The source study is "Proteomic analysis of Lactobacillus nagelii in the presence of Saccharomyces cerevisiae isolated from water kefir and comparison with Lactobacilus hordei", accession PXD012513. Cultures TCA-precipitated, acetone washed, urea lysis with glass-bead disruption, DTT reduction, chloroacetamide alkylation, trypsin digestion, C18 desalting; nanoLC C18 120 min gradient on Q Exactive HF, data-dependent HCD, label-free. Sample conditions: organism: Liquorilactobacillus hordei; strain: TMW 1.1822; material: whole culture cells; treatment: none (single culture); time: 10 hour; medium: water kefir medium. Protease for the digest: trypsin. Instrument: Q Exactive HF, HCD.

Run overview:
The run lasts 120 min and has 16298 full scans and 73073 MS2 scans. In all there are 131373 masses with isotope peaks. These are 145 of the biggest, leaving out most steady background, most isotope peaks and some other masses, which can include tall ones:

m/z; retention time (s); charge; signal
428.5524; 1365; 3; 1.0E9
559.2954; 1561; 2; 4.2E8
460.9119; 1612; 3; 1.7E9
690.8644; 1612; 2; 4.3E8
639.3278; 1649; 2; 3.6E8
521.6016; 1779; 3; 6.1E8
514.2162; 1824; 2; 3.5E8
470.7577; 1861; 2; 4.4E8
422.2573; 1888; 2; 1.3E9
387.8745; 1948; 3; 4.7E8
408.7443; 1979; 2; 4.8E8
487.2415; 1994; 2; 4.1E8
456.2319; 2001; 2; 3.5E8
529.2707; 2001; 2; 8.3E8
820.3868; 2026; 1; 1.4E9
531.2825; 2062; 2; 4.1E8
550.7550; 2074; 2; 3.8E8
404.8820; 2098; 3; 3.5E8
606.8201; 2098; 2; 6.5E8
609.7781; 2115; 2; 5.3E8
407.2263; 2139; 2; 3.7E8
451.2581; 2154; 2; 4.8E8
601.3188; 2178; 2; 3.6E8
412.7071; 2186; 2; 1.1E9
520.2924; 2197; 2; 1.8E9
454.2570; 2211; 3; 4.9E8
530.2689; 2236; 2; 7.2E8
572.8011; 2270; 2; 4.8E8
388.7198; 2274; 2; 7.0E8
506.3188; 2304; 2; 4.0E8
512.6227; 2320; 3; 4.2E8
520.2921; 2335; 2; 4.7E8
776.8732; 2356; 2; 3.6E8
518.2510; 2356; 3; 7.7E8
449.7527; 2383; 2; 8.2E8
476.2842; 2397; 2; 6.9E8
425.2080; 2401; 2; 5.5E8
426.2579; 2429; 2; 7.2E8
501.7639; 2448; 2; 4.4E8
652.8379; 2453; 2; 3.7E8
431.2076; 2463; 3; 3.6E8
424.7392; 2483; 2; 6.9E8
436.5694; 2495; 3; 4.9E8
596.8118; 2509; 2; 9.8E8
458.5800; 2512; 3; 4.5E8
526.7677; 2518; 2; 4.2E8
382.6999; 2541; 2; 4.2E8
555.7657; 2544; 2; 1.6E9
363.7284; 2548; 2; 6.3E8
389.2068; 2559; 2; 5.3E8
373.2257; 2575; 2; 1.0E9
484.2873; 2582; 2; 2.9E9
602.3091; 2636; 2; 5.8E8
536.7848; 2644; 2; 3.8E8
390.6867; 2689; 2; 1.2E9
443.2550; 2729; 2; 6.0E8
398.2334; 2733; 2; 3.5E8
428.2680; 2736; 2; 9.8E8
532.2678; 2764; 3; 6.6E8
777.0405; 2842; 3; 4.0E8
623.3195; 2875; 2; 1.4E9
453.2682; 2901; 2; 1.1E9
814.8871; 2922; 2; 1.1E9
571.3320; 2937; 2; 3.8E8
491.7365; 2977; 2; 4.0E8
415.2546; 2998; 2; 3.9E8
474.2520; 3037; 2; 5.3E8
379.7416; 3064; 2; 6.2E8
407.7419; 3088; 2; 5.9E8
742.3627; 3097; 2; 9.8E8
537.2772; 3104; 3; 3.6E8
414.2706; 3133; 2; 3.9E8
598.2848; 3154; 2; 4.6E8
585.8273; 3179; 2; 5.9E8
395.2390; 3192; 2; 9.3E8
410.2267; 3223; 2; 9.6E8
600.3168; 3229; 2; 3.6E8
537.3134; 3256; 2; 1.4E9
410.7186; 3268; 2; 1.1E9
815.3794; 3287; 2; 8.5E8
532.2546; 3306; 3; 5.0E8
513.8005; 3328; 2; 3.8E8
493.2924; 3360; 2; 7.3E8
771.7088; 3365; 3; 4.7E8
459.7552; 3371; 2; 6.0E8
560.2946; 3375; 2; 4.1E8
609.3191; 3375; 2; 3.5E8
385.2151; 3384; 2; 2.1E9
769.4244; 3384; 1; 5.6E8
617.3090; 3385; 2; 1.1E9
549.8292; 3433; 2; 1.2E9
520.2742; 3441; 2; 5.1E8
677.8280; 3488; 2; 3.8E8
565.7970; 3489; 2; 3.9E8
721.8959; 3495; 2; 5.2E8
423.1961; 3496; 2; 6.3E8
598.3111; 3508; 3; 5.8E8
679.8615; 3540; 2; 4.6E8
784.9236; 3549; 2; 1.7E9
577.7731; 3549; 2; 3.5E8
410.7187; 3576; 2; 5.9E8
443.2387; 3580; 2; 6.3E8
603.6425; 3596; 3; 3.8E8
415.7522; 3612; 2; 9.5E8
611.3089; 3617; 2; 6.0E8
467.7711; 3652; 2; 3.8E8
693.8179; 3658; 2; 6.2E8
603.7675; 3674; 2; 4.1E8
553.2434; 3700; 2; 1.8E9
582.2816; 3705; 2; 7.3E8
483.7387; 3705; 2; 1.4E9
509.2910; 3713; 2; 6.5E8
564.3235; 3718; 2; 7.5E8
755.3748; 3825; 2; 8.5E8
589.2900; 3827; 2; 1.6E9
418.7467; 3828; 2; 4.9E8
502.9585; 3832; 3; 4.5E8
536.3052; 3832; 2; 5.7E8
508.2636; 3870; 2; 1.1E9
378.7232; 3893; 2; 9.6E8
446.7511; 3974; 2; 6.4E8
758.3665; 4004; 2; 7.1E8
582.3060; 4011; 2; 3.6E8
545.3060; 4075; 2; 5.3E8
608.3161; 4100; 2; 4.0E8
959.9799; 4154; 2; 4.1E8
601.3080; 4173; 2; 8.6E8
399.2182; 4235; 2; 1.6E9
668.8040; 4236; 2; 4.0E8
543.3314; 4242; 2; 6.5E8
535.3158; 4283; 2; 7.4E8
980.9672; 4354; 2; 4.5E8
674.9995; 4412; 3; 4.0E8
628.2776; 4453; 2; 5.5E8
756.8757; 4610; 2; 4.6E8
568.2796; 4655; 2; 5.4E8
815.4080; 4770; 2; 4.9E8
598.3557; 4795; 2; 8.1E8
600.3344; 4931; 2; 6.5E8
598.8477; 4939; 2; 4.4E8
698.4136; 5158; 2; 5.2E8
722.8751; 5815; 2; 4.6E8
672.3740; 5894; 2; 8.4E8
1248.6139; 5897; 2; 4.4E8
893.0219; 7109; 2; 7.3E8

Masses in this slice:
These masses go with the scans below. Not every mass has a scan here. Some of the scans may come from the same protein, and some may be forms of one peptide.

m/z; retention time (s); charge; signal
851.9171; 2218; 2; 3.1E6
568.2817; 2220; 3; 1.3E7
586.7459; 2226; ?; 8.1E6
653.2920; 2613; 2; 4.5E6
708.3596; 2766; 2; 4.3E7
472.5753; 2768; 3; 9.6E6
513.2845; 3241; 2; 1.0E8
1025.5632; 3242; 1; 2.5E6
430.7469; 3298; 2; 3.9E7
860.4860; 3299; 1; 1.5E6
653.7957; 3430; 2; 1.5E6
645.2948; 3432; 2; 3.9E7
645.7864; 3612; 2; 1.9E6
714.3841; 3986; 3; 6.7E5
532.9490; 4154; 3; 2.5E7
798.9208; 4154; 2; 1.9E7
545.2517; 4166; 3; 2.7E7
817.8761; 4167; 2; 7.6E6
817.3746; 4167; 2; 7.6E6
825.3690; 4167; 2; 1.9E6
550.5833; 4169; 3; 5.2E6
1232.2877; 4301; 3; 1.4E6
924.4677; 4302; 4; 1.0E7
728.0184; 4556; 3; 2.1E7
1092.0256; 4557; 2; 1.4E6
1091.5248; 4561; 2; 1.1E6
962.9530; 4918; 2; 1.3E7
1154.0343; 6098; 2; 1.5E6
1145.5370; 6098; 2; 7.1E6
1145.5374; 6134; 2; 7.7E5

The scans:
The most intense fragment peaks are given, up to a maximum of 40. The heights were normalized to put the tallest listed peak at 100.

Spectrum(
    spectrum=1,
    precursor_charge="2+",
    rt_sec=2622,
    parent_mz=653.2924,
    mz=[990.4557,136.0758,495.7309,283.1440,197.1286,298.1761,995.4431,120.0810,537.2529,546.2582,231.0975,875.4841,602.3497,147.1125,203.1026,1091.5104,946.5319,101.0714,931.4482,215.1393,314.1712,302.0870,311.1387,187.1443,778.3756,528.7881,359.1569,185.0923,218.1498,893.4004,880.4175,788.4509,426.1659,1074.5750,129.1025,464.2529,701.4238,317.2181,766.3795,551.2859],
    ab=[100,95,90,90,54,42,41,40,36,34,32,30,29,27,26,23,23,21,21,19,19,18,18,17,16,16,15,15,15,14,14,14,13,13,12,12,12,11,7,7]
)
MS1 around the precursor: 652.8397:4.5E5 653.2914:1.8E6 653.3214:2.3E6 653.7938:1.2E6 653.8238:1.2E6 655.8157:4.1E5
Top candidate: YFDNNTSGM[+15.9949]IK
P(correct): 99%
Could also be: -
From: UDP-glucose 4-epimerase (BSQ49_09970, A0A3Q8CA45, Liquorilactobacillus hordei)
Peak identities: y1 at 147.1125, y4 at 464.2529, y5 at 551.2859, y7 at 766.3795, y8 at 880.4175, y9 at 995.4431, b2 at 311.1387, b3 at 426.1659, y1-H2O at 129.1025, y9-CH4SO at 931.4482, a2 at 283.1440, F immonium at 120.0810, Y immonium at 136.0758

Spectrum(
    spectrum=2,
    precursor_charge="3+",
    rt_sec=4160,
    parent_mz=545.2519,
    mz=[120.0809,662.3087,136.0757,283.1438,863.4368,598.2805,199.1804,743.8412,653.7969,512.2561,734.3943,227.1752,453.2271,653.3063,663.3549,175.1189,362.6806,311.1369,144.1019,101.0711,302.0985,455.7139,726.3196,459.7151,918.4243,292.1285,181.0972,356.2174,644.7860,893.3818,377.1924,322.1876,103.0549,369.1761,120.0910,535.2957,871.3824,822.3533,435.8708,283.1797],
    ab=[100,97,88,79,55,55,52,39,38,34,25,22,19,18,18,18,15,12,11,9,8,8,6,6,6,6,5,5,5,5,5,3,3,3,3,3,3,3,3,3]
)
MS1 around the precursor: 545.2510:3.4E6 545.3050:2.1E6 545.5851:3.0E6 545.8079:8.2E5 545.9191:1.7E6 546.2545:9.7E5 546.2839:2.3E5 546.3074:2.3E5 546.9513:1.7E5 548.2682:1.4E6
Top candidate: FYQGDIADRDFMR
P(correct): 99%
Could also be: -
From: UDP-glucose 4-epimerase (BSQ49_09970, A0A3Q8CA45, Liquorilactobacillus hordei)
Peak identities: y1 at 175.1189, y3 at 453.2271, y5²⁺ at 362.6806, y7²⁺ at 455.7139, y8²⁺ at 512.2561, y10²⁺ at 598.2805, y11²⁺ at 662.3087, y12²⁺ at 743.8412, b2 at 311.1369, y6-NH3 at 822.3533, y11-H2O²⁺ at 653.3063, y11-NH3²⁺ at 653.7969, a2 at 283.1438, YQ internal at 292.1285, Q immonium at 101.0711, F immonium at 120.0809, Y immonium at 136.0757
Apparently also in the isolation window: LIEAGANVFR (2+), giving b2 at 227.1752, y2 at 322.1876, b3 at 356.2174, y4 at 535.2957, y6 at 663.3549, y7 at 734.3943, y8 at 863.4368

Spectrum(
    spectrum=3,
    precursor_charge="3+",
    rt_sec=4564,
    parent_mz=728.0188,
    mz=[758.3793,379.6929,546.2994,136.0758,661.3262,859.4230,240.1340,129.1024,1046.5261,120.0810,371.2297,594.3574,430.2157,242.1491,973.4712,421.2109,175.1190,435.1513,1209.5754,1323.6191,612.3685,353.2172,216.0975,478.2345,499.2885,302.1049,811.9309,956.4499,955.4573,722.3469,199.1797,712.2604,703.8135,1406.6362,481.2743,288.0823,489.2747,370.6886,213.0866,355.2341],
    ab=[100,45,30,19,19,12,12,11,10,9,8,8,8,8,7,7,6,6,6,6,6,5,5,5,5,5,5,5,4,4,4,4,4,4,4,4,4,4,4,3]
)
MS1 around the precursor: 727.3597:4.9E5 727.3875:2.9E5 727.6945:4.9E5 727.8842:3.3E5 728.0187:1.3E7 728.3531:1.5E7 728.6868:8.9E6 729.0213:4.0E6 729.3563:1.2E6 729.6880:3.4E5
Top candidate: EKLQIFGDDYNTPDGTNVR
P(correct): 99%
Could also be: -
From: UDP-glucose 4-epimerase (BSQ49_09970, A0A3Q8CA45, Liquorilactobacillus hordei)
Peak identities: y1 at 175.1190, y4 at 489.2747, y5 at 546.2994, y6 at 661.3262, y7 at 758.3793, y7²⁺ at 379.6929, y8 at 859.4230, y8²⁺ at 430.2157, y9 at 973.4712, b3 at 371.2297, b4 at 499.2885, b5 at 612.3685, b9 at 1046.5261, b10 at 1209.5754, b11 at 1323.6191, y7-H2O²⁺ at 370.6886, y8-H2O²⁺ at 421.2109, y9-H2O at 955.4573, y9-NH3 at 956.4499, y9-H2O²⁺ at 478.2345, b2-H2O at 240.1340, b3-H2O at 353.2172, b4-H2O at 481.2743, b5-H2O at 594.3574, parent-NH3³⁺ at 722.3469, PD internal at 213.0866, NT internal at 216.0975, LQ internal at 242.1491, GDD internal at 288.0823, LQI internal at 355.2341, FGDD internal at 435.1513, F immonium at 120.0810, Y immonium at 136.0758

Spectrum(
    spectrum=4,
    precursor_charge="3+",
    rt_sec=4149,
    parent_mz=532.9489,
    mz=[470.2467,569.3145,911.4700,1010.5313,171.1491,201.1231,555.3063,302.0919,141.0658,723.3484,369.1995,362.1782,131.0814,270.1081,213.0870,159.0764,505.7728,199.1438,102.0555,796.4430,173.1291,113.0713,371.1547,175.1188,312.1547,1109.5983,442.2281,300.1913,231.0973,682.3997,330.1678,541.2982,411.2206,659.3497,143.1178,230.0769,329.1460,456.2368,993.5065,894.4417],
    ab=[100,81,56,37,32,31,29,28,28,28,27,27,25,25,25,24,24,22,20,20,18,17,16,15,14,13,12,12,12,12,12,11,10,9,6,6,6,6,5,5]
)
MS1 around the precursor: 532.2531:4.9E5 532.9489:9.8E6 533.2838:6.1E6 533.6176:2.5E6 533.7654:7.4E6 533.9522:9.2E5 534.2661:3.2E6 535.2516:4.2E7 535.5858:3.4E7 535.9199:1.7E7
Top candidate: GTETVVVDNLVTGHR
P(correct): 99%
Could also be: -
From: UDP-glucose 4-epimerase (BSQ49_09970, A0A3Q8CA45, Liquorilactobacillus hordei)
Peak identities: y1 at 175.1188, y3 at 369.1995, y4 at 470.2467, y5 at 569.3145, y6 at 682.3997, y7 at 796.4430, y8 at 911.4700, y8²⁺ at 456.2368, y9 at 1010.5313, y9²⁺ at 505.7728, y10 at 1109.5983, y10²⁺ at 555.3063, b2 at 159.0764, y8-NH3 at 894.4417, y9-NH3 at 993.5065, b2-H2O at 141.0658, b3-H2O at 270.1081, b4-H2O at 371.1547, a2 at 131.0814, VV-CO internal at 171.1491, TV-CO internal at 173.1291, VV internal at 199.1438, TV internal at 201.1231, TE-H2O internal at 213.0870, DN internal at 230.0769, TE internal at 231.0973, TVV internal at 300.1913, ETV-H2O internal at 312.1547, VDN internal at 329.1460, ETV internal at 330.1678, VDNL internal at 442.2281, E immonium at 102.0555

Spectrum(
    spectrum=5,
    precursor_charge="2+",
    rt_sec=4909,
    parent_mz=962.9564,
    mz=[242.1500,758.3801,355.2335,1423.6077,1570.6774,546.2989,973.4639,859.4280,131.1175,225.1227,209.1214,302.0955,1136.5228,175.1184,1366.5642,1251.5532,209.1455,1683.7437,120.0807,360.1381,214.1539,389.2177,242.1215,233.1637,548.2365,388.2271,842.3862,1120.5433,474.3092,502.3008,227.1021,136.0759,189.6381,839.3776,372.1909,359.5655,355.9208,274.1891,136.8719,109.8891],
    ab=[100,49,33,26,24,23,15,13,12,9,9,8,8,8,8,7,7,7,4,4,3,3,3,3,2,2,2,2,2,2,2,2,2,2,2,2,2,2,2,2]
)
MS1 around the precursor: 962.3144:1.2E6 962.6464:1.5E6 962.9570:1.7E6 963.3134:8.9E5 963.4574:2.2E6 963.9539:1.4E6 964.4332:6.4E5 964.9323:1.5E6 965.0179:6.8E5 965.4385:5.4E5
Compared with scan 3, the neutral mass is about 257.14 Da lighter. Shared peaks include that scan's y1, y5, y7, y8 and y9. Shifted by that mass: that scan's b4 to 242.1500 (b2 here), b5 to 355.2335 (b3 here).
Top candidate: LQIFGDDYNTPDGTNVR
P(correct): 99%
Could also be: -
From: UDP-glucose 4-epimerase (BSQ49_09970, A0A3Q8CA45, Liquorilactobacillus hordei)
Peak identities: y1 at 175.1184, y2 at 274.1891, y3 at 388.2271, y5 at 546.2989, y7 at 758.3801, y8 at 859.4280, y9 at 973.4639, y10 at 1136.5228, y11 at 1251.5532, y12 at 1366.5642, y13 at 1423.6077, y14 at 1570.6774, y15 at 1683.7437, y15²⁺ at 842.3862, b2 at 242.1500, b3 at 355.2335, b4 at 502.3008, b2-NH3 at 225.1227, a2 at 214.1539, a4 at 474.3092, QIF internal at 389.2177, F immonium at 120.0807, Y immonium at 136.0759

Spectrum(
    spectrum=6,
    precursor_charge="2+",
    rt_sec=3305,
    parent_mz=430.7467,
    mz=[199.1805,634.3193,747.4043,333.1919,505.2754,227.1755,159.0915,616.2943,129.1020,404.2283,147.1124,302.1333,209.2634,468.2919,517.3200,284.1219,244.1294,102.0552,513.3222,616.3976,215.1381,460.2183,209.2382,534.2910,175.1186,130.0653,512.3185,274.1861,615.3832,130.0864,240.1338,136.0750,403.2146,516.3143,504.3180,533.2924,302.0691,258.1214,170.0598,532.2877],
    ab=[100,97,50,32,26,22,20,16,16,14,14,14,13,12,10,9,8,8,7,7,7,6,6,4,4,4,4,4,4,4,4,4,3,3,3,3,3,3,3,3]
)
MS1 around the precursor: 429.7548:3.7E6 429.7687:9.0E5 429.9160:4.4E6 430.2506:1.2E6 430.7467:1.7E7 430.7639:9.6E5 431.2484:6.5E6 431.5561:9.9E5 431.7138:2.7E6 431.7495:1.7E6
Top candidate: IIETAWK
P(correct): 99%
Could also be: -
From: UDP-glucose 4-epimerase (BSQ49_09970, A0A3Q8CA45, Liquorilactobacillus hordei)
Peak identities: y1 at 147.1124, y2 at 333.1919, y3 at 404.2283, y4 at 505.2754, y5 at 634.3193, y6 at 747.4043, b2 at 227.1755, y1-H2O at 129.1020, y1-NH3 at 130.0864, a2 at 199.1805, AW internal at 258.1214, ETA-H2O internal at 284.1219, ETA internal at 302.1333, E immonium at 102.0552, W immonium at 159.0915

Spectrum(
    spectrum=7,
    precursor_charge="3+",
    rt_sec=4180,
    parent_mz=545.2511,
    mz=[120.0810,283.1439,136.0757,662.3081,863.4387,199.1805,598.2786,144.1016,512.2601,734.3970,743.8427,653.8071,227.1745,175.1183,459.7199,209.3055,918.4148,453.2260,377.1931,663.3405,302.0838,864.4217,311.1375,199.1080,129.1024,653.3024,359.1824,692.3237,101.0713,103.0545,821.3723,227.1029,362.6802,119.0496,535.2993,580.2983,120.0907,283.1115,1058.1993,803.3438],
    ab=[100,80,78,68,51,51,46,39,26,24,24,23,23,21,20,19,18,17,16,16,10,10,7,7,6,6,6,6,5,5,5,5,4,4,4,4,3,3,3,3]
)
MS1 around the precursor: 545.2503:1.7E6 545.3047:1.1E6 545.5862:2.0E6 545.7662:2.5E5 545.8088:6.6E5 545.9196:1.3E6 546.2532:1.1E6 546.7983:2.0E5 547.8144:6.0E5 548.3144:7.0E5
The same precursor as scan 2 and at about the same time. Shared peaks include that scan's b2, y1, y3, y5²⁺, y10²⁺, y11²⁺ and y12²⁺.
Top candidate: FYQGDIADRDFMR
P(correct): 99%
Could also be: -
From: UDP-glucose 4-epimerase (BSQ49_09970, A0A3Q8CA45, Liquorilactobacillus hordei)
Peak identities: y1 at 175.1183, y3 at 453.2260, y5²⁺ at 362.6802, y10²⁺ at 598.2786, y11²⁺ at 662.3081, y12²⁺ at 743.8427, b2 at 311.1375, y6-H2O at 821.3723, y11-H2O²⁺ at 653.3024, a2 at 283.1439, Q immonium at 101.0713, F immonium at 120.0810, Y immonium at 136.0757

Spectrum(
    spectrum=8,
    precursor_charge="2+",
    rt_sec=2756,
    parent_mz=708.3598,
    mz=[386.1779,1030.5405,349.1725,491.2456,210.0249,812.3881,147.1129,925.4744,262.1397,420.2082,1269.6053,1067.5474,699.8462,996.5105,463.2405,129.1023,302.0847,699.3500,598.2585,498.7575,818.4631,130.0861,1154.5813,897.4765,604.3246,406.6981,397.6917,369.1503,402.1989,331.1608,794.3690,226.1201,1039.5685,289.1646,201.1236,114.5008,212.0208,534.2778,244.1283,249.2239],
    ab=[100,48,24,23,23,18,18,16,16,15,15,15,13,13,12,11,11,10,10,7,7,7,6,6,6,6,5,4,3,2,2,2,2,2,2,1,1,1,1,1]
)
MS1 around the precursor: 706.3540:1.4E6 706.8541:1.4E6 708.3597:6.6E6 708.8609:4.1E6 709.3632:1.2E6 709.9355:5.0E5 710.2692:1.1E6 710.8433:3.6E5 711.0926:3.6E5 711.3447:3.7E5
Top candidate: RGGDPDTLIAASDK
P(correct): 99%
Could also be: -
From: UDP-glucose 4-epimerase (BSQ49_09970, A0A3Q8CA45, Liquorilactobacillus hordei)
Peak identities: y1 at 147.1129, y2 at 262.1397, y3 at 349.1725, y4 at 420.2082, y5 at 491.2456, y6 at 604.3246, y8 at 818.4631, y10 at 1030.5405, b4 at 386.1779, b6 at 598.2585, b8 at 812.3881, b8²⁺ at 406.6981, b9 at 925.4744, b9²⁺ at 463.2405, b10 at 996.5105, b10²⁺ at 498.7575, b11 at 1067.5474, b11²⁺ at 534.2778, b12 at 1154.5813, b13 at 1269.6053, y1-H2O at 129.1023, y1-NH3 at 130.0861, y2-H2O at 244.1283, y3-H2O at 331.1608, y4-H2O at 402.1989, b4-NH3 at 369.1503, b8-H2O²⁺ at 397.6917, a9 at 897.4765, parent-H2O²⁺ at 699.3500, parent-NH3²⁺ at 699.8462

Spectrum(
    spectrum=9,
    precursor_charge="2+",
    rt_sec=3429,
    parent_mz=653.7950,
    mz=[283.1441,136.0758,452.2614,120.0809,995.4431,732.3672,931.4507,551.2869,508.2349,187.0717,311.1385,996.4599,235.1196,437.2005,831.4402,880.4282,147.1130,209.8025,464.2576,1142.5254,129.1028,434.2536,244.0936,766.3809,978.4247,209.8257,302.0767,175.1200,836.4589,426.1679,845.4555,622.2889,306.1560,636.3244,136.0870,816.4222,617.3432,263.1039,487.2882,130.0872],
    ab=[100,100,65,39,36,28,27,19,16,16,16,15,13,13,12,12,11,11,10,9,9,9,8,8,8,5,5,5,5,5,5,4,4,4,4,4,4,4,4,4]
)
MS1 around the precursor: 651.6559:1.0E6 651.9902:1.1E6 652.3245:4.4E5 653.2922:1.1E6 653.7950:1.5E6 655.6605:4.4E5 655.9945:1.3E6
Top candidate: YFDNNTSGM[+15.9949]IK picked at isotope +1
P(correct): 99%
Could also be: -
From: UDP-glucose 4-epimerase (BSQ49_09970, A0A3Q8CA45, Liquorilactobacillus hordei)
Peak identities: y1 at 147.1130, y4 at 464.2576, y5 at 551.2869, y7 at 766.3809, y8 at 880.4282, y9 at 995.4431, y10 at 1142.5254, b2 at 311.1385, b3 at 426.1679, y1-H2O at 129.1028, y1-NH3 at 130.0872, y5-CH4SO at 487.2882, y8-CH4SO at 816.4222, y9-CH4SO at 931.4507, y9-NH3 at 978.4247, a2 at 283.1441, FD internal at 263.1039, F immonium at 120.0809, Y immonium at 136.0758

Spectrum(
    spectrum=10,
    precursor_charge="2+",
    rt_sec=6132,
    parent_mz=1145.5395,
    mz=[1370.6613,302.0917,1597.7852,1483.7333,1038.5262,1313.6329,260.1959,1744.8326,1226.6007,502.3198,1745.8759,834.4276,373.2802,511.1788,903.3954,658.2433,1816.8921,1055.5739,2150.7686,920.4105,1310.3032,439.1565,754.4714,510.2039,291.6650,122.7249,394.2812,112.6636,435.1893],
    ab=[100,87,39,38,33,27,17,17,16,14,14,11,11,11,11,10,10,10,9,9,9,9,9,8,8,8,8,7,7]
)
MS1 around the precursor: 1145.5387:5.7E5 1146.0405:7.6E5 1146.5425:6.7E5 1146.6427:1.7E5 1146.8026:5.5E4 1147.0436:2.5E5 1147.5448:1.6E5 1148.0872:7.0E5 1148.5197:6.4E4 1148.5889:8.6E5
Top candidate: GNDSTAFNLGSSTGFSNMEILK
P(correct): 99%
Could also be: -
From: UDP-glucose 4-epimerase (BSQ49_09970, A0A3Q8CA45, Liquorilactobacillus hordei)
Peak identities: y2 at 260.1959, y3 at 373.2802, y4 at 502.3198, y7 at 834.4276, y9 at 1038.5262, y11 at 1226.6007, y12 at 1313.6329, y13 at 1370.6613, y14 at 1483.7333, y15 at 1597.7852, y16 at 1744.8326, b9 at 920.4105, b9-NH3 at 903.3954

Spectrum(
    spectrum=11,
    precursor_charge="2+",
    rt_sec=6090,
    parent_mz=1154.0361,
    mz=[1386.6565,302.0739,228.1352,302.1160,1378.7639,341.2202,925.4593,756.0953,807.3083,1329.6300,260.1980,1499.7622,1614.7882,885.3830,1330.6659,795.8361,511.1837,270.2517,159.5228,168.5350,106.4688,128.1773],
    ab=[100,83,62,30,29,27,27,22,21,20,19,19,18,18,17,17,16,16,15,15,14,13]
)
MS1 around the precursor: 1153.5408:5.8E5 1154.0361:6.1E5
Top candidate: GNDSTAFNLGSSTGFSNM[+15.9949]EILK picked at isotope +1
P(correct): 55%
Could also be: -
From: UDP-glucose 4-epimerase (BSQ49_09970, A0A3Q8CA45, Liquorilactobacillus hordei), if the peptide is right
Peak identities: y2 at 260.1980, y12 at 1329.6300, y13 at 1386.6565, y14 at 1499.7622

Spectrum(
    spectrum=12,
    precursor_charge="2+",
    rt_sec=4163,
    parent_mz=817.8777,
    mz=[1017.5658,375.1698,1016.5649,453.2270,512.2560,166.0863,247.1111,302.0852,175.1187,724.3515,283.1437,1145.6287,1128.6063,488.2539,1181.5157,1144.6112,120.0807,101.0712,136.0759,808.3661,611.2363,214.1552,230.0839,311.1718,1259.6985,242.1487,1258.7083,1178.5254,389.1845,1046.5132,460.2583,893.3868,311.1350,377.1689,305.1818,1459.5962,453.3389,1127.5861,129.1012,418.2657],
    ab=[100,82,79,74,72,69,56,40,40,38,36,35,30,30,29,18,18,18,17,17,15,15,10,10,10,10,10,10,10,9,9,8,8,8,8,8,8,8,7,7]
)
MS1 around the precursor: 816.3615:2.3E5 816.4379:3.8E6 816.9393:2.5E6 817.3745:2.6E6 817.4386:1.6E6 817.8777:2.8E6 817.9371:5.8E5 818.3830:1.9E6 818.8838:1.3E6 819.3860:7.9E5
Top candidate: FYQGDIADRDFMR picked at isotope +1
P(correct): 80%
Could also be: -
From: UDP-glucose 4-epimerase (BSQ49_09970, A0A3Q8CA45, Liquorilactobacillus hordei), if the peptide is right
Peak identities: y1 at 175.1187, y3 at 453.2270, y5 at 724.3515, y8²⁺ at 512.2560, b2 at 311.1350, b5 at 611.2363, b10 at 1181.5157, b12 at 1459.5962, y7-NH3 at 893.3868, y10-NH3 at 1178.5254, a2 at 283.1437, parent-H2O²⁺ at 808.3661, Q immonium at 101.0712, F immonium at 120.0807, Y immonium at 136.0759

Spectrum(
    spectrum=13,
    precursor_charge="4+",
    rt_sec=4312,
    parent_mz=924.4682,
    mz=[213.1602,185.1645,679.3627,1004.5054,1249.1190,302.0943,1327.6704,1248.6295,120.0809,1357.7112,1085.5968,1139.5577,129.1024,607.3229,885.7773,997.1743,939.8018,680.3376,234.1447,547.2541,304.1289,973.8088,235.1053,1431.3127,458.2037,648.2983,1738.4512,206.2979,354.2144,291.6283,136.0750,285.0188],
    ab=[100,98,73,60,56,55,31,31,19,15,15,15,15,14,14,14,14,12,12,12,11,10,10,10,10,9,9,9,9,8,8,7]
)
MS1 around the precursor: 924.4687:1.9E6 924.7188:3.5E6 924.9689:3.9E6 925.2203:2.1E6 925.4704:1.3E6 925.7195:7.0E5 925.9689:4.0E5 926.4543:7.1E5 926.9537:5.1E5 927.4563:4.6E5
Top candidate: IVFSSTAATYGTPEQTPIKETDPQKPINPYGESK
P(correct): 90%
Could also be: -
From: UDP-glucose 4-epimerase (BSQ49_09970, A0A3Q8CA45, Liquorilactobacillus hordei)
Peak identities: y2 at 234.1447, y9 at 1004.5054, y12 at 1357.7112, y12²⁺ at 679.3627, y22²⁺ at 1248.6295, y24²⁺ at 1327.6704, y25³⁺ at 939.8018, y27³⁺ at 997.1743, b2 at 213.1602, y1-H2O at 129.1024, a2 at 185.1645, PQK internal at 354.2144, F immonium at 120.0809, Y immonium at 136.0750

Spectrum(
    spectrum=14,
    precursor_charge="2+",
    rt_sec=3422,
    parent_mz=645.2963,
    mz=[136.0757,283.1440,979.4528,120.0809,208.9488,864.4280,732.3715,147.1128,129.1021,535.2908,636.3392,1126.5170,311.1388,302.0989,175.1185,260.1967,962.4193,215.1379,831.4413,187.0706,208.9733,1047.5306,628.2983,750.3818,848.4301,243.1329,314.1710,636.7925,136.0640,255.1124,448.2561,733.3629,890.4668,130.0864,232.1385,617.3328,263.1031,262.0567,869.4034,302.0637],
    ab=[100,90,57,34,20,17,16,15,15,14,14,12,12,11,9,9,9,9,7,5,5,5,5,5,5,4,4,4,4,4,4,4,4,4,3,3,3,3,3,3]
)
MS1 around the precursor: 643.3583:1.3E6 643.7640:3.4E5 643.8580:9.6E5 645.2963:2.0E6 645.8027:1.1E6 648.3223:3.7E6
Compared with scan 1, the neutral mass is about 15.99 Da lighter. The peaks in common include that scan's b2 and y1. Shifted by that mass: scan 1's y4 to 448.2561, y5 to 535.2908, y7 to 750.3818, y8 to 864.4280, y9 to 979.4528.
Top candidate: YFDNNTSGMIK
P(correct): 99%
Could also be: -
From: UDP-glucose 4-epimerase (BSQ49_09970, A0A3Q8CA45, Liquorilactobacillus hordei)
Peak identities: y1 at 147.1128, y2 at 260.1967, y4 at 448.2561, y5 at 535.2908, y6 at 636.3392, y7 at 750.3818, y8 at 864.4280, y9 at 979.4528, y10 at 1126.5170, b2 at 311.1388, y1-H2O at 129.1021, y1-NH3 at 130.0864, y7-H2O at 732.3715, y9-NH3 at 962.4193, a2 at 283.1440, FD internal at 263.1031, F immonium at 120.0809, Y immonium at 136.0757

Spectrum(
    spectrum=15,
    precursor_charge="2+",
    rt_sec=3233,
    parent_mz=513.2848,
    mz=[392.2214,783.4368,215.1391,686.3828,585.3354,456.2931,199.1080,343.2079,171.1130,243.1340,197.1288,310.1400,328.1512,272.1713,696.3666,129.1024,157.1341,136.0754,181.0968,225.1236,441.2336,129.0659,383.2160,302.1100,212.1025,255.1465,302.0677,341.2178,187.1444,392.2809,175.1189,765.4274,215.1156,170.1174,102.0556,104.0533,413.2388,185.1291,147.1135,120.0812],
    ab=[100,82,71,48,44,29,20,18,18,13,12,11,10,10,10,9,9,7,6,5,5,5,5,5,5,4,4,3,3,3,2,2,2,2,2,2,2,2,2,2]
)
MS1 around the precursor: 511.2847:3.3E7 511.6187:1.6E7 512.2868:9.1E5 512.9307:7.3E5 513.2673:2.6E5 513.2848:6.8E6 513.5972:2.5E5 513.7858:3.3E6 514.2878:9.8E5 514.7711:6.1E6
Top candidate: EIPTEIAPR
P(correct): 99%
Could also be: -
From: UDP-glucose 4-epimerase (BSQ49_09970, A0A3Q8CA45, Liquorilactobacillus hordei)
Peak identities: y1 at 175.1189, y2 at 272.1713, y3 at 343.2079, y4 at 456.2931, y5 at 585.3354, y6 at 686.3828, y7 at 783.4368, y7²⁺ at 392.2214, b2 at 243.1340, b4 at 441.2336, y2-NH3 at 255.1465, y7-H2O at 765.4274, y7-H2O²⁺ at 383.2160, b2-H2O at 225.1236, a1 at 102.0556, a2 at 215.1391, a4 at 413.2388, IA-CO internal at 157.1341, PT-CO internal at 171.1130, PT-H2O internal at 181.0968, IA internal at 185.1291, PT internal at 199.1080, PTE-H2O internal at 310.1400, PTE internal at 328.1512

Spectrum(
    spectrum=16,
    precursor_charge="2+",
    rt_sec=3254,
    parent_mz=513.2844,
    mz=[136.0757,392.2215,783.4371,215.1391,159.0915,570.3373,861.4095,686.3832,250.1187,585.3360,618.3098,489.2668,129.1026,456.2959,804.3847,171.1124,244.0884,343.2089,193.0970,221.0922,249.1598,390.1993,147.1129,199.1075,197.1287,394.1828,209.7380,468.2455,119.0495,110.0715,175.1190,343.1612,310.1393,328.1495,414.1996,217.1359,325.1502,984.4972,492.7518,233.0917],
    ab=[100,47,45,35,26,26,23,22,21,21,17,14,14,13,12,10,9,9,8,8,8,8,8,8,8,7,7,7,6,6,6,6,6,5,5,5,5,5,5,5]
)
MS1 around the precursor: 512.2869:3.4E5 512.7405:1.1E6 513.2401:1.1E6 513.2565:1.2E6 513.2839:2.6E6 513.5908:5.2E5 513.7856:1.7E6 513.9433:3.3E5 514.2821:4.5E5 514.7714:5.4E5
The same precursor as scan 15 and at about the same time. Shared peaks include that scan's y1, y3, y4, y5, y6, y7 and y7²⁺.
Top candidate: EIPTEIAPR
P(correct): 99%
Could also be: -
From: UDP-glucose 4-epimerase (BSQ49_09970, A0A3Q8CA45, Liquorilactobacillus hordei)
Peak identities: y1 at 175.1190, y3 at 343.2089, y4 at 456.2959, y5 at 585.3360, y6 at 686.3832, y7 at 783.4371, y7²⁺ at 392.2215, a2 at 215.1391, PTE-H2O internal at 310.1393, PTE internal at 328.1495

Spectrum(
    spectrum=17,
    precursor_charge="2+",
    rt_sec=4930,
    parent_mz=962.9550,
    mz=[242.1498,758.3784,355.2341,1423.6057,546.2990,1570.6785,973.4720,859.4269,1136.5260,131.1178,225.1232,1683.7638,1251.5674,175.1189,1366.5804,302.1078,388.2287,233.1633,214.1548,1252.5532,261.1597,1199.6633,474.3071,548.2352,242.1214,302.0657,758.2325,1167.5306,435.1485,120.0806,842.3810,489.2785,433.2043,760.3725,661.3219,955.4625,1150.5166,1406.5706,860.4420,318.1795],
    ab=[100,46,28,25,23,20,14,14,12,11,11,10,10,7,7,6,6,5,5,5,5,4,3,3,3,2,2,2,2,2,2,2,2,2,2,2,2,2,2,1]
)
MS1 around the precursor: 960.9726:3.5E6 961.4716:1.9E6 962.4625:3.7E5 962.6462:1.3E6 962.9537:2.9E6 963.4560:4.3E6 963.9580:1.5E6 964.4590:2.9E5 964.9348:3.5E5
The same precursor as scan 5 and at about the same time. The peaks in common include scan 5's y9, y10, y11, y12, y13, y14, y15 and y15²⁺.
Top candidate: LQIFGDDYNTPDGTNVR
P(correct): 99%
Could also be: -
From: UDP-glucose 4-epimerase (BSQ49_09970, A0A3Q8CA45, Liquorilactobacillus hordei)
Peak identities: y1 at 175.1189, y3 at 388.2287, y4 at 489.2785, y5 at 546.2990, y6 at 661.3219, y7 at 758.3784, y8 at 859.4269, y9 at 973.4720, y10 at 1136.5260, y11 at 1251.5674, y12 at 1366.5804, y13 at 1423.6057, y14 at 1570.6785, y15 at 1683.7638, y15²⁺ at 842.3810, b2 at 242.1498, b3 at 355.2341, b10 at 1167.5306, y9-H2O at 955.4625, y13-NH3 at 1406.5706, b2-NH3 at 225.1232, b10-NH3 at 1150.5166, a2 at 214.1548, IF-CO internal at 233.1633, IF internal at 261.1597, IFG internal at 318.1795, IFGD internal at 433.2043, FGDD internal at 435.1485, F immonium at 120.0806

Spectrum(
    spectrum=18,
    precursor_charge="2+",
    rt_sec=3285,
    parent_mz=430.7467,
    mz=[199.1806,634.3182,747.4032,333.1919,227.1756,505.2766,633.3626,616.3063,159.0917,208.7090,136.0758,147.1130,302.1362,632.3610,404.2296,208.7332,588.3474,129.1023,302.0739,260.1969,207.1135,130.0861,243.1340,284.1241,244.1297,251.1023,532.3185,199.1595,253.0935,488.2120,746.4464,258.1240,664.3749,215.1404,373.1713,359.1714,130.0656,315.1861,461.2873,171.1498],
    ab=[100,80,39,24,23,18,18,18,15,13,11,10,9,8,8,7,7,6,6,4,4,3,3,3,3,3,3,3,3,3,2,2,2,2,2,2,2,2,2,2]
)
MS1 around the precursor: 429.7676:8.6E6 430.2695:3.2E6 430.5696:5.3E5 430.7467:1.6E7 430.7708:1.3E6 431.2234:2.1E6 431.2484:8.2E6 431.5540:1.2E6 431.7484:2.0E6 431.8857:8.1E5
The same precursor as scan 6 and at about the same time. The peaks in common include scan 6's b2, y1, y2, y3, y4, y5 and y6.
Top candidate: IIETAWK
P(correct): 99%
Could also be: -
From: UDP-glucose 4-epimerase (BSQ49_09970, A0A3Q8CA45, Liquorilactobacillus hordei)
Peak identities: y1 at 147.1130, y2 at 333.1919, y3 at 404.2296, y4 at 505.2766, y5 at 634.3182, y6 at 747.4032, b2 at 227.1756, y1-H2O at 129.1023, y1-NH3 at 130.0861, y5-H2O at 616.3063, a2 at 199.1806, IE-CO internal at 215.1404, IE internal at 243.1340, AW internal at 258.1240, ETA-H2O internal at 284.1241, ETA internal at 302.1362, TAW internal at 359.1714, ETAW internal at 488.2120, W immonium at 159.0917

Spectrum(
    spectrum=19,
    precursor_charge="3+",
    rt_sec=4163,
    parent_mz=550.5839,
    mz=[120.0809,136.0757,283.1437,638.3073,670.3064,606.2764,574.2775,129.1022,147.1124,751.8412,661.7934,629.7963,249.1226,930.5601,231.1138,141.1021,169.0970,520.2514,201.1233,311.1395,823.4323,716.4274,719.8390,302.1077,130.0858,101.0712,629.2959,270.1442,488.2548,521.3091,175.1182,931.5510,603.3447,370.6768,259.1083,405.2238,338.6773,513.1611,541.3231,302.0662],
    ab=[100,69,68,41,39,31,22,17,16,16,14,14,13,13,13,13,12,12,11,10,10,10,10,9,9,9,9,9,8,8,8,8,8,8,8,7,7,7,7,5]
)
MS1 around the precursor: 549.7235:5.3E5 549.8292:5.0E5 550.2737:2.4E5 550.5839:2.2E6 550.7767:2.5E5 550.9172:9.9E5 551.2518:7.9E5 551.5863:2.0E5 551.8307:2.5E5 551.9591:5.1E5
Compared with scan 2, this peptide measures about 16.00 Da heavier. Shared peaks include that scan's b2 and y1. Moved by the same mass, divided by the ion's charge: scan 2's y5²⁺ to 370.6768, y8²⁺ to 520.2514, y10²⁺ to 606.2764, y11²⁺ to 670.3064, y12²⁺ to 751.8412.
Top candidate: FYQGDIADRDFM[+15.9949]R
P(correct): 99%
Could also be: -
From: UDP-glucose 4-epimerase (BSQ49_09970, A0A3Q8CA45, Liquorilactobacillus hordei)
Peak identities: y1 at 175.1182, y5²⁺ at 370.6768, y8²⁺ at 520.2514, y10²⁺ at 606.2764, y11²⁺ at 670.3064, y12²⁺ at 751.8412, b2 at 311.1395, y3-CH4SO at 405.2238, y5-CH4SO²⁺ at 338.6773, y8-CH4SO²⁺ at 488.2548, y10-CH4SO²⁺ at 574.2775, y11-CH4SO²⁺ at 638.3073, y11-NH3²⁺ at 661.7934, y12-CH4SO²⁺ at 719.8390, a2 at 283.1437, Q immonium at 101.0712, F immonium at 120.0809, Y immonium at 136.0757

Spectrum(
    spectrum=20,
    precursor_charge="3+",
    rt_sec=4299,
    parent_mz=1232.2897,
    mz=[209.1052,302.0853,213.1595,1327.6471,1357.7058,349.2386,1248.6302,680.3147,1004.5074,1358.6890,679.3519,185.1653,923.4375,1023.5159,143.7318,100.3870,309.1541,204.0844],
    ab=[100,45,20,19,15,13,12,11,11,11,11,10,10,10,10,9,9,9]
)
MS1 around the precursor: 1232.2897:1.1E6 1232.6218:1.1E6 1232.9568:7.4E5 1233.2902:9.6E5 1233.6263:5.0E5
Same neutral mass as scan 13, at another charge and at about the same time. The peaks in common include that scan's b2, y9, y12, y12²⁺, y22²⁺ and y24²⁺.
Top candidate: IVFSSTAATYGTPEQTPIKETDPQKPINPYGESK
P(correct): 60%
Could also be: -
From: UDP-glucose 4-epimerase (BSQ49_09970, A0A3Q8CA45, Liquorilactobacillus hordei), if the peptide is right
Peak identities: y6 at 680.3147, y9 at 1004.5074, y12 at 1357.7058, y12²⁺ at 679.3519, y22²⁺ at 1248.6302, y24²⁺ at 1327.6471, b2 at 213.1595, b10-H2O at 1023.5159, a2 at 185.1653

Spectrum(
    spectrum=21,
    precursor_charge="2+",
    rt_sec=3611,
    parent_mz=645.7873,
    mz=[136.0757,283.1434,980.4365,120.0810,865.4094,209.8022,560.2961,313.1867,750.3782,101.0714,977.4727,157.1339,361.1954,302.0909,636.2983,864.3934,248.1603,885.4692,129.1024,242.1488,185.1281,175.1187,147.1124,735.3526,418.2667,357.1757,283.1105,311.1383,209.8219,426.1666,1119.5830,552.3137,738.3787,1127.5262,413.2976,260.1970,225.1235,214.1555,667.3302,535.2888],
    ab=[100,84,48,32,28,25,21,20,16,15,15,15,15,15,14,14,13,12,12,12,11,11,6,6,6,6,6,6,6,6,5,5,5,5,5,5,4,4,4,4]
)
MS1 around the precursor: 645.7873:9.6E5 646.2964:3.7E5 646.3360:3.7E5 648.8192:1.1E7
Relative to scan 14, the neutral mass is about 0.98 Da heavier. Recurring here: that scan's b2, y1, y2, y5 and y7. Shifted by that mass: that scan's y8 to 865.4094, y9 to 980.4365.
Top candidate: YFDN[+0.9840]NTSGMIK
P(correct): 95%
Could also be: -
From: UDP-glucose 4-epimerase (BSQ49_09970, A0A3Q8CA45, Liquorilactobacillus hordei)
Peak identities: y1 at 147.1124, y2 at 260.1970, y5 at 535.2888, y7 at 750.3782, y8 at 865.4094, y9 at 980.4365, b2 at 311.1383, b3 at 426.1666, y1-H2O at 129.1024, a2 at 283.1434, F immonium at 120.0810, Y immonium at 136.0757

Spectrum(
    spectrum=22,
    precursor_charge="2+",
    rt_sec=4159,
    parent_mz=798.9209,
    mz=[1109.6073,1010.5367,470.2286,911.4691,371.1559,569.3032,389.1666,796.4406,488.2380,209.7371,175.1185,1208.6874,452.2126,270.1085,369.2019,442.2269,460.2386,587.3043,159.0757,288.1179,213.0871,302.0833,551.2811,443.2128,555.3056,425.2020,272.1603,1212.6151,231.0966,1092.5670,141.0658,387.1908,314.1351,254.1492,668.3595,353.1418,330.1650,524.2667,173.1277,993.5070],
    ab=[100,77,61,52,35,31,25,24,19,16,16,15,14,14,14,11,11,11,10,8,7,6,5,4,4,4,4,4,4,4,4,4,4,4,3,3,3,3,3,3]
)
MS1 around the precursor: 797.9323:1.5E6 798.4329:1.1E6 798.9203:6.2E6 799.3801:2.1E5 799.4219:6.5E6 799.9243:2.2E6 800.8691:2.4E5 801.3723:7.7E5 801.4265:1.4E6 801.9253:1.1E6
The same neutral mass as scan 4, in a different charge state and at about the same time. The peaks in common include that scan's b2, y1, y3, y7, y8, y9, y10 and y10²⁺.
Top candidate: GTETVVVDNLVTGHR
P(correct): 99%
Could also be: -
From: UDP-glucose 4-epimerase (BSQ49_09970, A0A3Q8CA45, Liquorilactobacillus hordei)
Peak identities: y1 at 175.1185, y3 at 369.2019, y7 at 796.4406, y8 at 911.4691, y9 at 1010.5367, y10 at 1109.6073, y10²⁺ at 555.3056, y11 at 1208.6874, b2 at 159.0757, b3 at 288.1179, b4 at 389.1666, b5 at 488.2380, b6 at 587.3043, y9-NH3 at 993.5070, y10-NH3 at 1092.5670, b2-H2O at 141.0658, b3-H2O at 270.1085, b4-H2O at 371.1559, b5-H2O at 470.2286, b7-H2O at 668.3595, a5 at 460.2386, TE-H2O internal at 213.0871, TE internal at 231.0966, ETV internal at 330.1650, VDNL internal at 442.2269

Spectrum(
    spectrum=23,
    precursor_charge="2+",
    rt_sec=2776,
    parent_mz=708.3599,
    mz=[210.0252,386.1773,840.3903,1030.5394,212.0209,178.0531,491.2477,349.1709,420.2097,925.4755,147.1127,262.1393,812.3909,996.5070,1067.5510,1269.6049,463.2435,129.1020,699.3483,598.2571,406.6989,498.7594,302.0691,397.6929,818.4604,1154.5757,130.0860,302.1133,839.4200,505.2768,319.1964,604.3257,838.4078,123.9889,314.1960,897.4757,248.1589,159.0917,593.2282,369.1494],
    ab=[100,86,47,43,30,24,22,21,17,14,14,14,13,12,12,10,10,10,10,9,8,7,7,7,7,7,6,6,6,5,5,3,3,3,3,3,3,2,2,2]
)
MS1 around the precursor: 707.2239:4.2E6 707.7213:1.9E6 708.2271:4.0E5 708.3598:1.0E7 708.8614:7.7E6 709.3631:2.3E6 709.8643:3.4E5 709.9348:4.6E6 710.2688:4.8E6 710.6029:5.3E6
The same precursor as scan 8 and at about the same time. The peaks in common include scan 8's y1, y2, y3, y4, y5, y6, y8 and y10.
Top candidate: RGGDPDTLIAASDK
P(correct): 99%
Could also be: -
From: UDP-glucose 4-epimerase (BSQ49_09970, A0A3Q8CA45, Liquorilactobacillus hordei)
Peak identities: y1 at 147.1127, y2 at 262.1393, y3 at 349.1709, y4 at 420.2097, y5 at 491.2477, y6 at 604.3257, y8 at 818.4604, y10 at 1030.5394, b4 at 386.1773, b6 at 598.2571, b8 at 812.3909, b8²⁺ at 406.6989, b9 at 925.4755, b9²⁺ at 463.2435, b10 at 996.5070, b10²⁺ at 498.7594, b11 at 1067.5510, b12 at 1154.5757, b13 at 1269.6049, y1-H2O at 129.1020, y1-NH3 at 130.0860, b4-NH3 at 369.1494, b8-H2O²⁺ at 397.6929, a9 at 897.4757, parent-H2O²⁺ at 699.3483

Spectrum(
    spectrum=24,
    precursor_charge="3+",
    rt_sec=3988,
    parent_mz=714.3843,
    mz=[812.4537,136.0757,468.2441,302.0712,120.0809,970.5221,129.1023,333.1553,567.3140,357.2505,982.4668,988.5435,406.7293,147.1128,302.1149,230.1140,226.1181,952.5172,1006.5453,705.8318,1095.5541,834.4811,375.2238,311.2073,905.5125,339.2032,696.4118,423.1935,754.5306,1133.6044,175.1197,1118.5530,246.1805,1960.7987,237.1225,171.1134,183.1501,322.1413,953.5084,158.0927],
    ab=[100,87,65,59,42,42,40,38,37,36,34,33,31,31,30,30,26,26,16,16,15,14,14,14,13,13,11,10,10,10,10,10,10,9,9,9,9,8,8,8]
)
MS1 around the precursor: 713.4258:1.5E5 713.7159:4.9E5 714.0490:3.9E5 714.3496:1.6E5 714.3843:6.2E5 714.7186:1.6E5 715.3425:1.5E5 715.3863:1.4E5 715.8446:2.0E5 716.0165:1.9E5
Top candidate: KIVFSSTAATYGTPEQTPIK picked at isotope +2
P(correct): 90%
Could also be: -
From: UDP-glucose 4-epimerase (BSQ49_09970, A0A3Q8CA45, Liquorilactobacillus hordei)
Peak identities: y1 at 147.1128, y3 at 357.2505, y7 at 812.4537, y7²⁺ at 406.7293, y9 at 970.5221, b8 at 834.4811, b9 at 905.5125, b10 at 1006.5453, y1-H2O at 129.1023, y9-H2O at 952.5172, y9-NH3 at 953.5084, b10-H2O at 988.5435, QT internal at 230.1140, FSS internal at 322.1413, F immonium at 120.0809, Y immonium at 136.0757

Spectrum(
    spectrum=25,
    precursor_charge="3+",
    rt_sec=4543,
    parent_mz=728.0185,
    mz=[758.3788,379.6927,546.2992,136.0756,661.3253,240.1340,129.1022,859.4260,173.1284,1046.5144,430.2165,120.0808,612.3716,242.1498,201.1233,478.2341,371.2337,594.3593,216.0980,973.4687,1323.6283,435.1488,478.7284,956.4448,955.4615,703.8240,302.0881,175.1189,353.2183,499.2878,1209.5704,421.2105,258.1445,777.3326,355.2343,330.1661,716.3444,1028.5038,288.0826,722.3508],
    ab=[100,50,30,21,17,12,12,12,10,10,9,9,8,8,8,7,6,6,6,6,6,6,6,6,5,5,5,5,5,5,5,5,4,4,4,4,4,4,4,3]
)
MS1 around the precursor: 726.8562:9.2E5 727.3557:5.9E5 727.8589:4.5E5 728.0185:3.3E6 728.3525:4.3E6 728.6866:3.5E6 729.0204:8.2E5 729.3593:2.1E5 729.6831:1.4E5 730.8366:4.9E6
The same precursor as scan 3 and at about the same time. The peaks in common include that scan's y1, y5, y6, y7, y7²⁺, y8, y8²⁺ and y9.
Top candidate: EKLQIFGDDYNTPDGTNVR
P(correct): 99%
Could also be: -
From: UDP-glucose 4-epimerase (BSQ49_09970, A0A3Q8CA45, Liquorilactobacillus hordei)
Peak identities: y1 at 175.1189, y5 at 546.2992, y6 at 661.3253, y7 at 758.3788, y7²⁺ at 379.6927, y8 at 859.4260, y8²⁺ at 430.2165, y9 at 973.4687, b2 at 258.1445, b4 at 499.2878, b5 at 612.3716, b9 at 1046.5144, b10 at 1209.5704, b11 at 1323.6283, y8-H2O²⁺ at 421.2105, y9-H2O at 955.4615, y9-NH3 at 956.4448, y9-H2O²⁺ at 478.2341, y9-NH3²⁺ at 478.7284, y14-NH3²⁺ at 777.3326, b2-H2O at 240.1340, b3-H2O at 353.2183, b5-H2O at 594.3593, b9-H2O at 1028.5038, NT internal at 216.0980, LQ internal at 242.1498, GDD internal at 288.0826, LQI internal at 355.2343, FGDD internal at 435.1488, F immonium at 120.0808, Y immonium at 136.0756

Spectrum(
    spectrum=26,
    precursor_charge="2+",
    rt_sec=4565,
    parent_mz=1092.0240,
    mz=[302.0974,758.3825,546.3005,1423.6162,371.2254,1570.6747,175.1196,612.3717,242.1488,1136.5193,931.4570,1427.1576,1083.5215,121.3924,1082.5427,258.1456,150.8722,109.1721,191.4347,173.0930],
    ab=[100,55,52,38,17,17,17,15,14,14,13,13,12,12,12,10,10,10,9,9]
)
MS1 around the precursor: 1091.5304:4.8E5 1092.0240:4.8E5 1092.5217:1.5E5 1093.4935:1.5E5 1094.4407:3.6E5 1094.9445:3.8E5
Top candidate: EKLQIFGDDYNTPDGTNVR picked at isotope +1
P(correct): 90%
Could also be: -
From: UDP-glucose 4-epimerase (BSQ49_09970, A0A3Q8CA45, Liquorilactobacillus hordei)
Peak identities: y1 at 175.1196, y5 at 546.3005, y7 at 758.3825, y10 at 1136.5193, y13 at 1423.6162, y14 at 1570.6747, b2 at 258.1456, b3 at 371.2254, b5 at 612.3717, LQ internal at 242.1488

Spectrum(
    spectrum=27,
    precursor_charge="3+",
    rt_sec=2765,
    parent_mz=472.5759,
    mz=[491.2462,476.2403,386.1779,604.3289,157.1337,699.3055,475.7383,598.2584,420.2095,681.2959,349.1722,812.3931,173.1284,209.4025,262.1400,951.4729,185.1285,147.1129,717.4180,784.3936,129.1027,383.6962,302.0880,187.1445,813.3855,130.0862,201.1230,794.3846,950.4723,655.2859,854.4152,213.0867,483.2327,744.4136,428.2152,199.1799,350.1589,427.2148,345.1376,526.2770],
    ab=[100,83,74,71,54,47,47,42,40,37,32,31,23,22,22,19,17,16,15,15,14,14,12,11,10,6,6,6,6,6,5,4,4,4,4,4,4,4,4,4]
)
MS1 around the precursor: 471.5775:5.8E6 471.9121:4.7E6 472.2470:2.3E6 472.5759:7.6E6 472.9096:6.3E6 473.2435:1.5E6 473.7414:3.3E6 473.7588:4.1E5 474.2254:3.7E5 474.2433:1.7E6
Same neutral mass as scan 23, at another charge and at about the same time. Recurring here: scan 23's b6, b8, y1, y2, y3, y4, y5 and y6.
Top candidate: RGGDPDTLIAASDK
P(correct): 99%
Could also be: -
From: UDP-glucose 4-epimerase (BSQ49_09970, A0A3Q8CA45, Liquorilactobacillus hordei)
Peak identities: y1 at 147.1129, y2 at 262.1400, y3 at 349.1722, y4 at 420.2095, y5 at 491.2462, y6 at 604.3289, y7 at 717.4180, b4 at 386.1779, b5 at 483.2327, b6 at 598.2584, b7 at 699.3055, b7²⁺ at 350.1589, b8 at 812.3931, y1-H2O at 129.1027, y1-NH3 at 130.0862, b7-H2O at 681.2959, b8-H2O at 794.3846, a8 at 784.3936, IA-CO internal at 157.1337, IA internal at 185.1285, DP internal at 213.0867

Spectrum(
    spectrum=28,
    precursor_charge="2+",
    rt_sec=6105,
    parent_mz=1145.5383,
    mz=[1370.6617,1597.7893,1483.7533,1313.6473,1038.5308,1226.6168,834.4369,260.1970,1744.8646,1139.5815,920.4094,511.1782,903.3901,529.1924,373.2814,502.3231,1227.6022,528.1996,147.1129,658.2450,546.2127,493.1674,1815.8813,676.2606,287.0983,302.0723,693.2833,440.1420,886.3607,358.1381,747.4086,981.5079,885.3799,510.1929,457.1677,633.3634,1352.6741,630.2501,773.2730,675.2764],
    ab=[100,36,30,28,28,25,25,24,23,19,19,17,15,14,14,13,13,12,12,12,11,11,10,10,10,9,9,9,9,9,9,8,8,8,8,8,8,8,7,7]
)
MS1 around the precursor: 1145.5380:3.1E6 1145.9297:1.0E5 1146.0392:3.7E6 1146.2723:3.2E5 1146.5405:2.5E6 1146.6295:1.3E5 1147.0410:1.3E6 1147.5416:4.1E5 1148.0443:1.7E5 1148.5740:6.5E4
The same precursor as scan 10 and at about the same time. The peaks in common include that scan's y7, y9, y11, y12, y13, y14, y15 and y16.
Top candidate: GNDSTAFNLGSSTGFSNMEILK
P(correct): 99%
Could also be: -
From: UDP-glucose 4-epimerase (BSQ49_09970, A0A3Q8CA45, Liquorilactobacillus hordei)
Peak identities: y1 at 147.1129, y2 at 260.1970, y3 at 373.2814, y4 at 502.3231, y5 at 633.3634, y6 at 747.4086, y7 at 834.4369, y8 at 981.5079, y9 at 1038.5308, y10 at 1139.5815, y11 at 1226.6168, y12 at 1313.6473, y13 at 1370.6617, y14 at 1483.7533, y15 at 1597.7893, y16 at 1744.8646, y17 at 1815.8813, b3 at 287.0983, b6 at 546.2127, b7 at 693.2833, b9 at 920.4094, b5-H2O at 457.1677, b6-H2O at 528.1996, b6-NH3 at 529.1924, b7-H2O at 675.2764, b7-NH3 at 676.2606, b9-NH3 at 903.3901

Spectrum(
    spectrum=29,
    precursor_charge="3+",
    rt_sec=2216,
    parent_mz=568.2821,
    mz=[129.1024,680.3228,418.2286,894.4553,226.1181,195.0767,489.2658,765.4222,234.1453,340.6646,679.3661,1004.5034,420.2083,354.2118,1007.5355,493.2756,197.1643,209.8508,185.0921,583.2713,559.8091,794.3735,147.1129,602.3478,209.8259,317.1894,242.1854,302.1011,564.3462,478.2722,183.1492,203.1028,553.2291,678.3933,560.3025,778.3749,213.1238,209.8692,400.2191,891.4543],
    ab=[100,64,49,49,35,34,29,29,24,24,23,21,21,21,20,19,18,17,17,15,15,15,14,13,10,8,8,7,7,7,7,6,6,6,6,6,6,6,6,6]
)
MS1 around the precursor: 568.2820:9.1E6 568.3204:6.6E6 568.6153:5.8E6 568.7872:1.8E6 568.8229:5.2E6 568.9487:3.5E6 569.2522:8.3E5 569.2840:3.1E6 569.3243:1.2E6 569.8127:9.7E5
Relative to scan 13, the neutral mass is about 1992.02 Da lighter. Shared peaks include that scan's y2, y9 and y12²⁺.
Top candidate: ETDPQKPINPYGESK
P(correct): 99%
Could also be: -
From: UDP-glucose 4-epimerase (BSQ49_09970, A0A3Q8CA45, Liquorilactobacillus hordei)
Peak identities: y1 at 147.1129, y2 at 234.1453, y4 at 420.2083, y5 at 583.2713, y6 at 680.3228, y6²⁺ at 340.6646, y7 at 794.3735, y9 at 1004.5034, y12²⁺ at 679.3661, y1-H2O at 129.1024, b5-H2O at 553.2291, b7-H2O at 778.3749, b8-H2O at 891.4543, a2 at 203.1028, PQK internal at 354.2118, PQKPI internal at 564.3462, PQKPIN internal at 678.3933
Apparently also in the isolation window: KIEYIAPSSK (2+), giving b2 at 242.1854, y4 at 418.2286, y5 at 489.2658, y6 at 602.3478, y8 at 894.4553, y9 at 1007.5355

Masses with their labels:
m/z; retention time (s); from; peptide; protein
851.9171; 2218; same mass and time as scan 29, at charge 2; ETDPQKPINPYGESK; UDP-glucose 4-epimerase (A0A3Q8CA45)
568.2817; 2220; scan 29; ETDPQKPINPYGESK; UDP-glucose 4-epimerase (A0A3Q8CA45)
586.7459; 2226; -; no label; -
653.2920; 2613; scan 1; YFDNNTSGM[+15.9949]IK; UDP-glucose 4-epimerase (A0A3Q8CA45)
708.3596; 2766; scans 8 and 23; RGGDPDTLIAASDK; UDP-glucose 4-epimerase (A0A3Q8CA45)
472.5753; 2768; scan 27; RGGDPDTLIAASDK; UDP-glucose 4-epimerase (A0A3Q8CA45)
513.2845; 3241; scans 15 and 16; EIPTEIAPR; UDP-glucose 4-epimerase (A0A3Q8CA45)
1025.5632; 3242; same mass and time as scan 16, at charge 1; EIPTEIAPR; UDP-glucose 4-epimerase (A0A3Q8CA45)
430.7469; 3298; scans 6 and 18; IIETAWK; UDP-glucose 4-epimerase (A0A3Q8CA45)
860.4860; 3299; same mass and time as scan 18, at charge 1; IIETAWK; UDP-glucose 4-epimerase (A0A3Q8CA45)
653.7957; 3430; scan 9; YFDNNTSGM[+15.9949]IK picked at isotope +1; UDP-glucose 4-epimerase (A0A3Q8CA45)
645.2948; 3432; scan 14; YFDNNTSGMIK; UDP-glucose 4-epimerase (A0A3Q8CA45)
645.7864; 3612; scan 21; YFDN[+0.9840]NTSGMIK; UDP-glucose 4-epimerase (A0A3Q8CA45)
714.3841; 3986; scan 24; KIVFSSTAATYGTPEQTPIK picked at isotope +2; UDP-glucose 4-epimerase (A0A3Q8CA45)
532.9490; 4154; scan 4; GTETVVVDNLVTGHR; UDP-glucose 4-epimerase (A0A3Q8CA45)
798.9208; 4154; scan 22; GTETVVVDNLVTGHR; UDP-glucose 4-epimerase (A0A3Q8CA45)
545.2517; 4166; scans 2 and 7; FYQGDIADRDFMR; UDP-glucose 4-epimerase (A0A3Q8CA45)
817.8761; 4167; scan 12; FYQGDIADRDFMR picked at isotope +1 (uncertain); UDP-glucose 4-epimerase (A0A3Q8CA45), if the peptide is right
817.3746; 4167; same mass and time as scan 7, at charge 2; FYQGDIADRDFMR; UDP-glucose 4-epimerase (A0A3Q8CA45)
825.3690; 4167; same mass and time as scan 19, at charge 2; FYQGDIADRDFM[+15.9949]R; UDP-glucose 4-epimerase (A0A3Q8CA45)
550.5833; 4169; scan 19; FYQGDIADRDFM[+15.9949]R; UDP-glucose 4-epimerase (A0A3Q8CA45)
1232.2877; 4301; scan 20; IVFSSTAATYGTPEQTPIKETDPQKPINPYGESK (uncertain); UDP-glucose 4-epimerase (A0A3Q8CA45), if the peptide is right
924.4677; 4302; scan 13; IVFSSTAATYGTPEQTPIKETDPQKPINPYGESK; UDP-glucose 4-epimerase (A0A3Q8CA45)
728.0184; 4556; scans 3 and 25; EKLQIFGDDYNTPDGTNVR; UDP-glucose 4-epimerase (A0A3Q8CA45)
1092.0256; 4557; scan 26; EKLQIFGDDYNTPDGTNVR picked at isotope +1; UDP-glucose 4-epimerase (A0A3Q8CA45)
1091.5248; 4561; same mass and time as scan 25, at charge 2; EKLQIFGDDYNTPDGTNVR; UDP-glucose 4-epimerase (A0A3Q8CA45)
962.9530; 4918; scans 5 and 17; LQIFGDDYNTPDGTNVR; UDP-glucose 4-epimerase (A0A3Q8CA45)
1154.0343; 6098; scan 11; GNDSTAFNLGSSTGFSNM[+15.9949]EILK picked at isotope +1 (uncertain); UDP-glucose 4-epimerase (A0A3Q8CA45), if the peptide is right
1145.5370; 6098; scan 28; GNDSTAFNLGSSTGFSNMEILK; UDP-glucose 4-epimerase (A0A3Q8CA45)
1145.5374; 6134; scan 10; GNDSTAFNLGSSTGFSNMEILK; UDP-glucose 4-epimerase (A0A3Q8CA45)

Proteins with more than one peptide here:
- Scans 1, 2, 3, 4, 5, 6, 7, 8, 9, 10, 13, 14, 15, 16, 17, 18, 19, 21, 22, 23, 24, 25, 26, 27, 28 and 29: 12 peptides of UDP-glucose 4-epimerase (BSQ49_09970, A0A3Q8CA45, Liquorilactobacillus hordei). These scans cover residues 24-38, 47-59, 90-100, 112-146, 204-222, 244-265, 274-296 and 313-319 of its 331 residues. Scans 11, 12 and 20 may belong here too.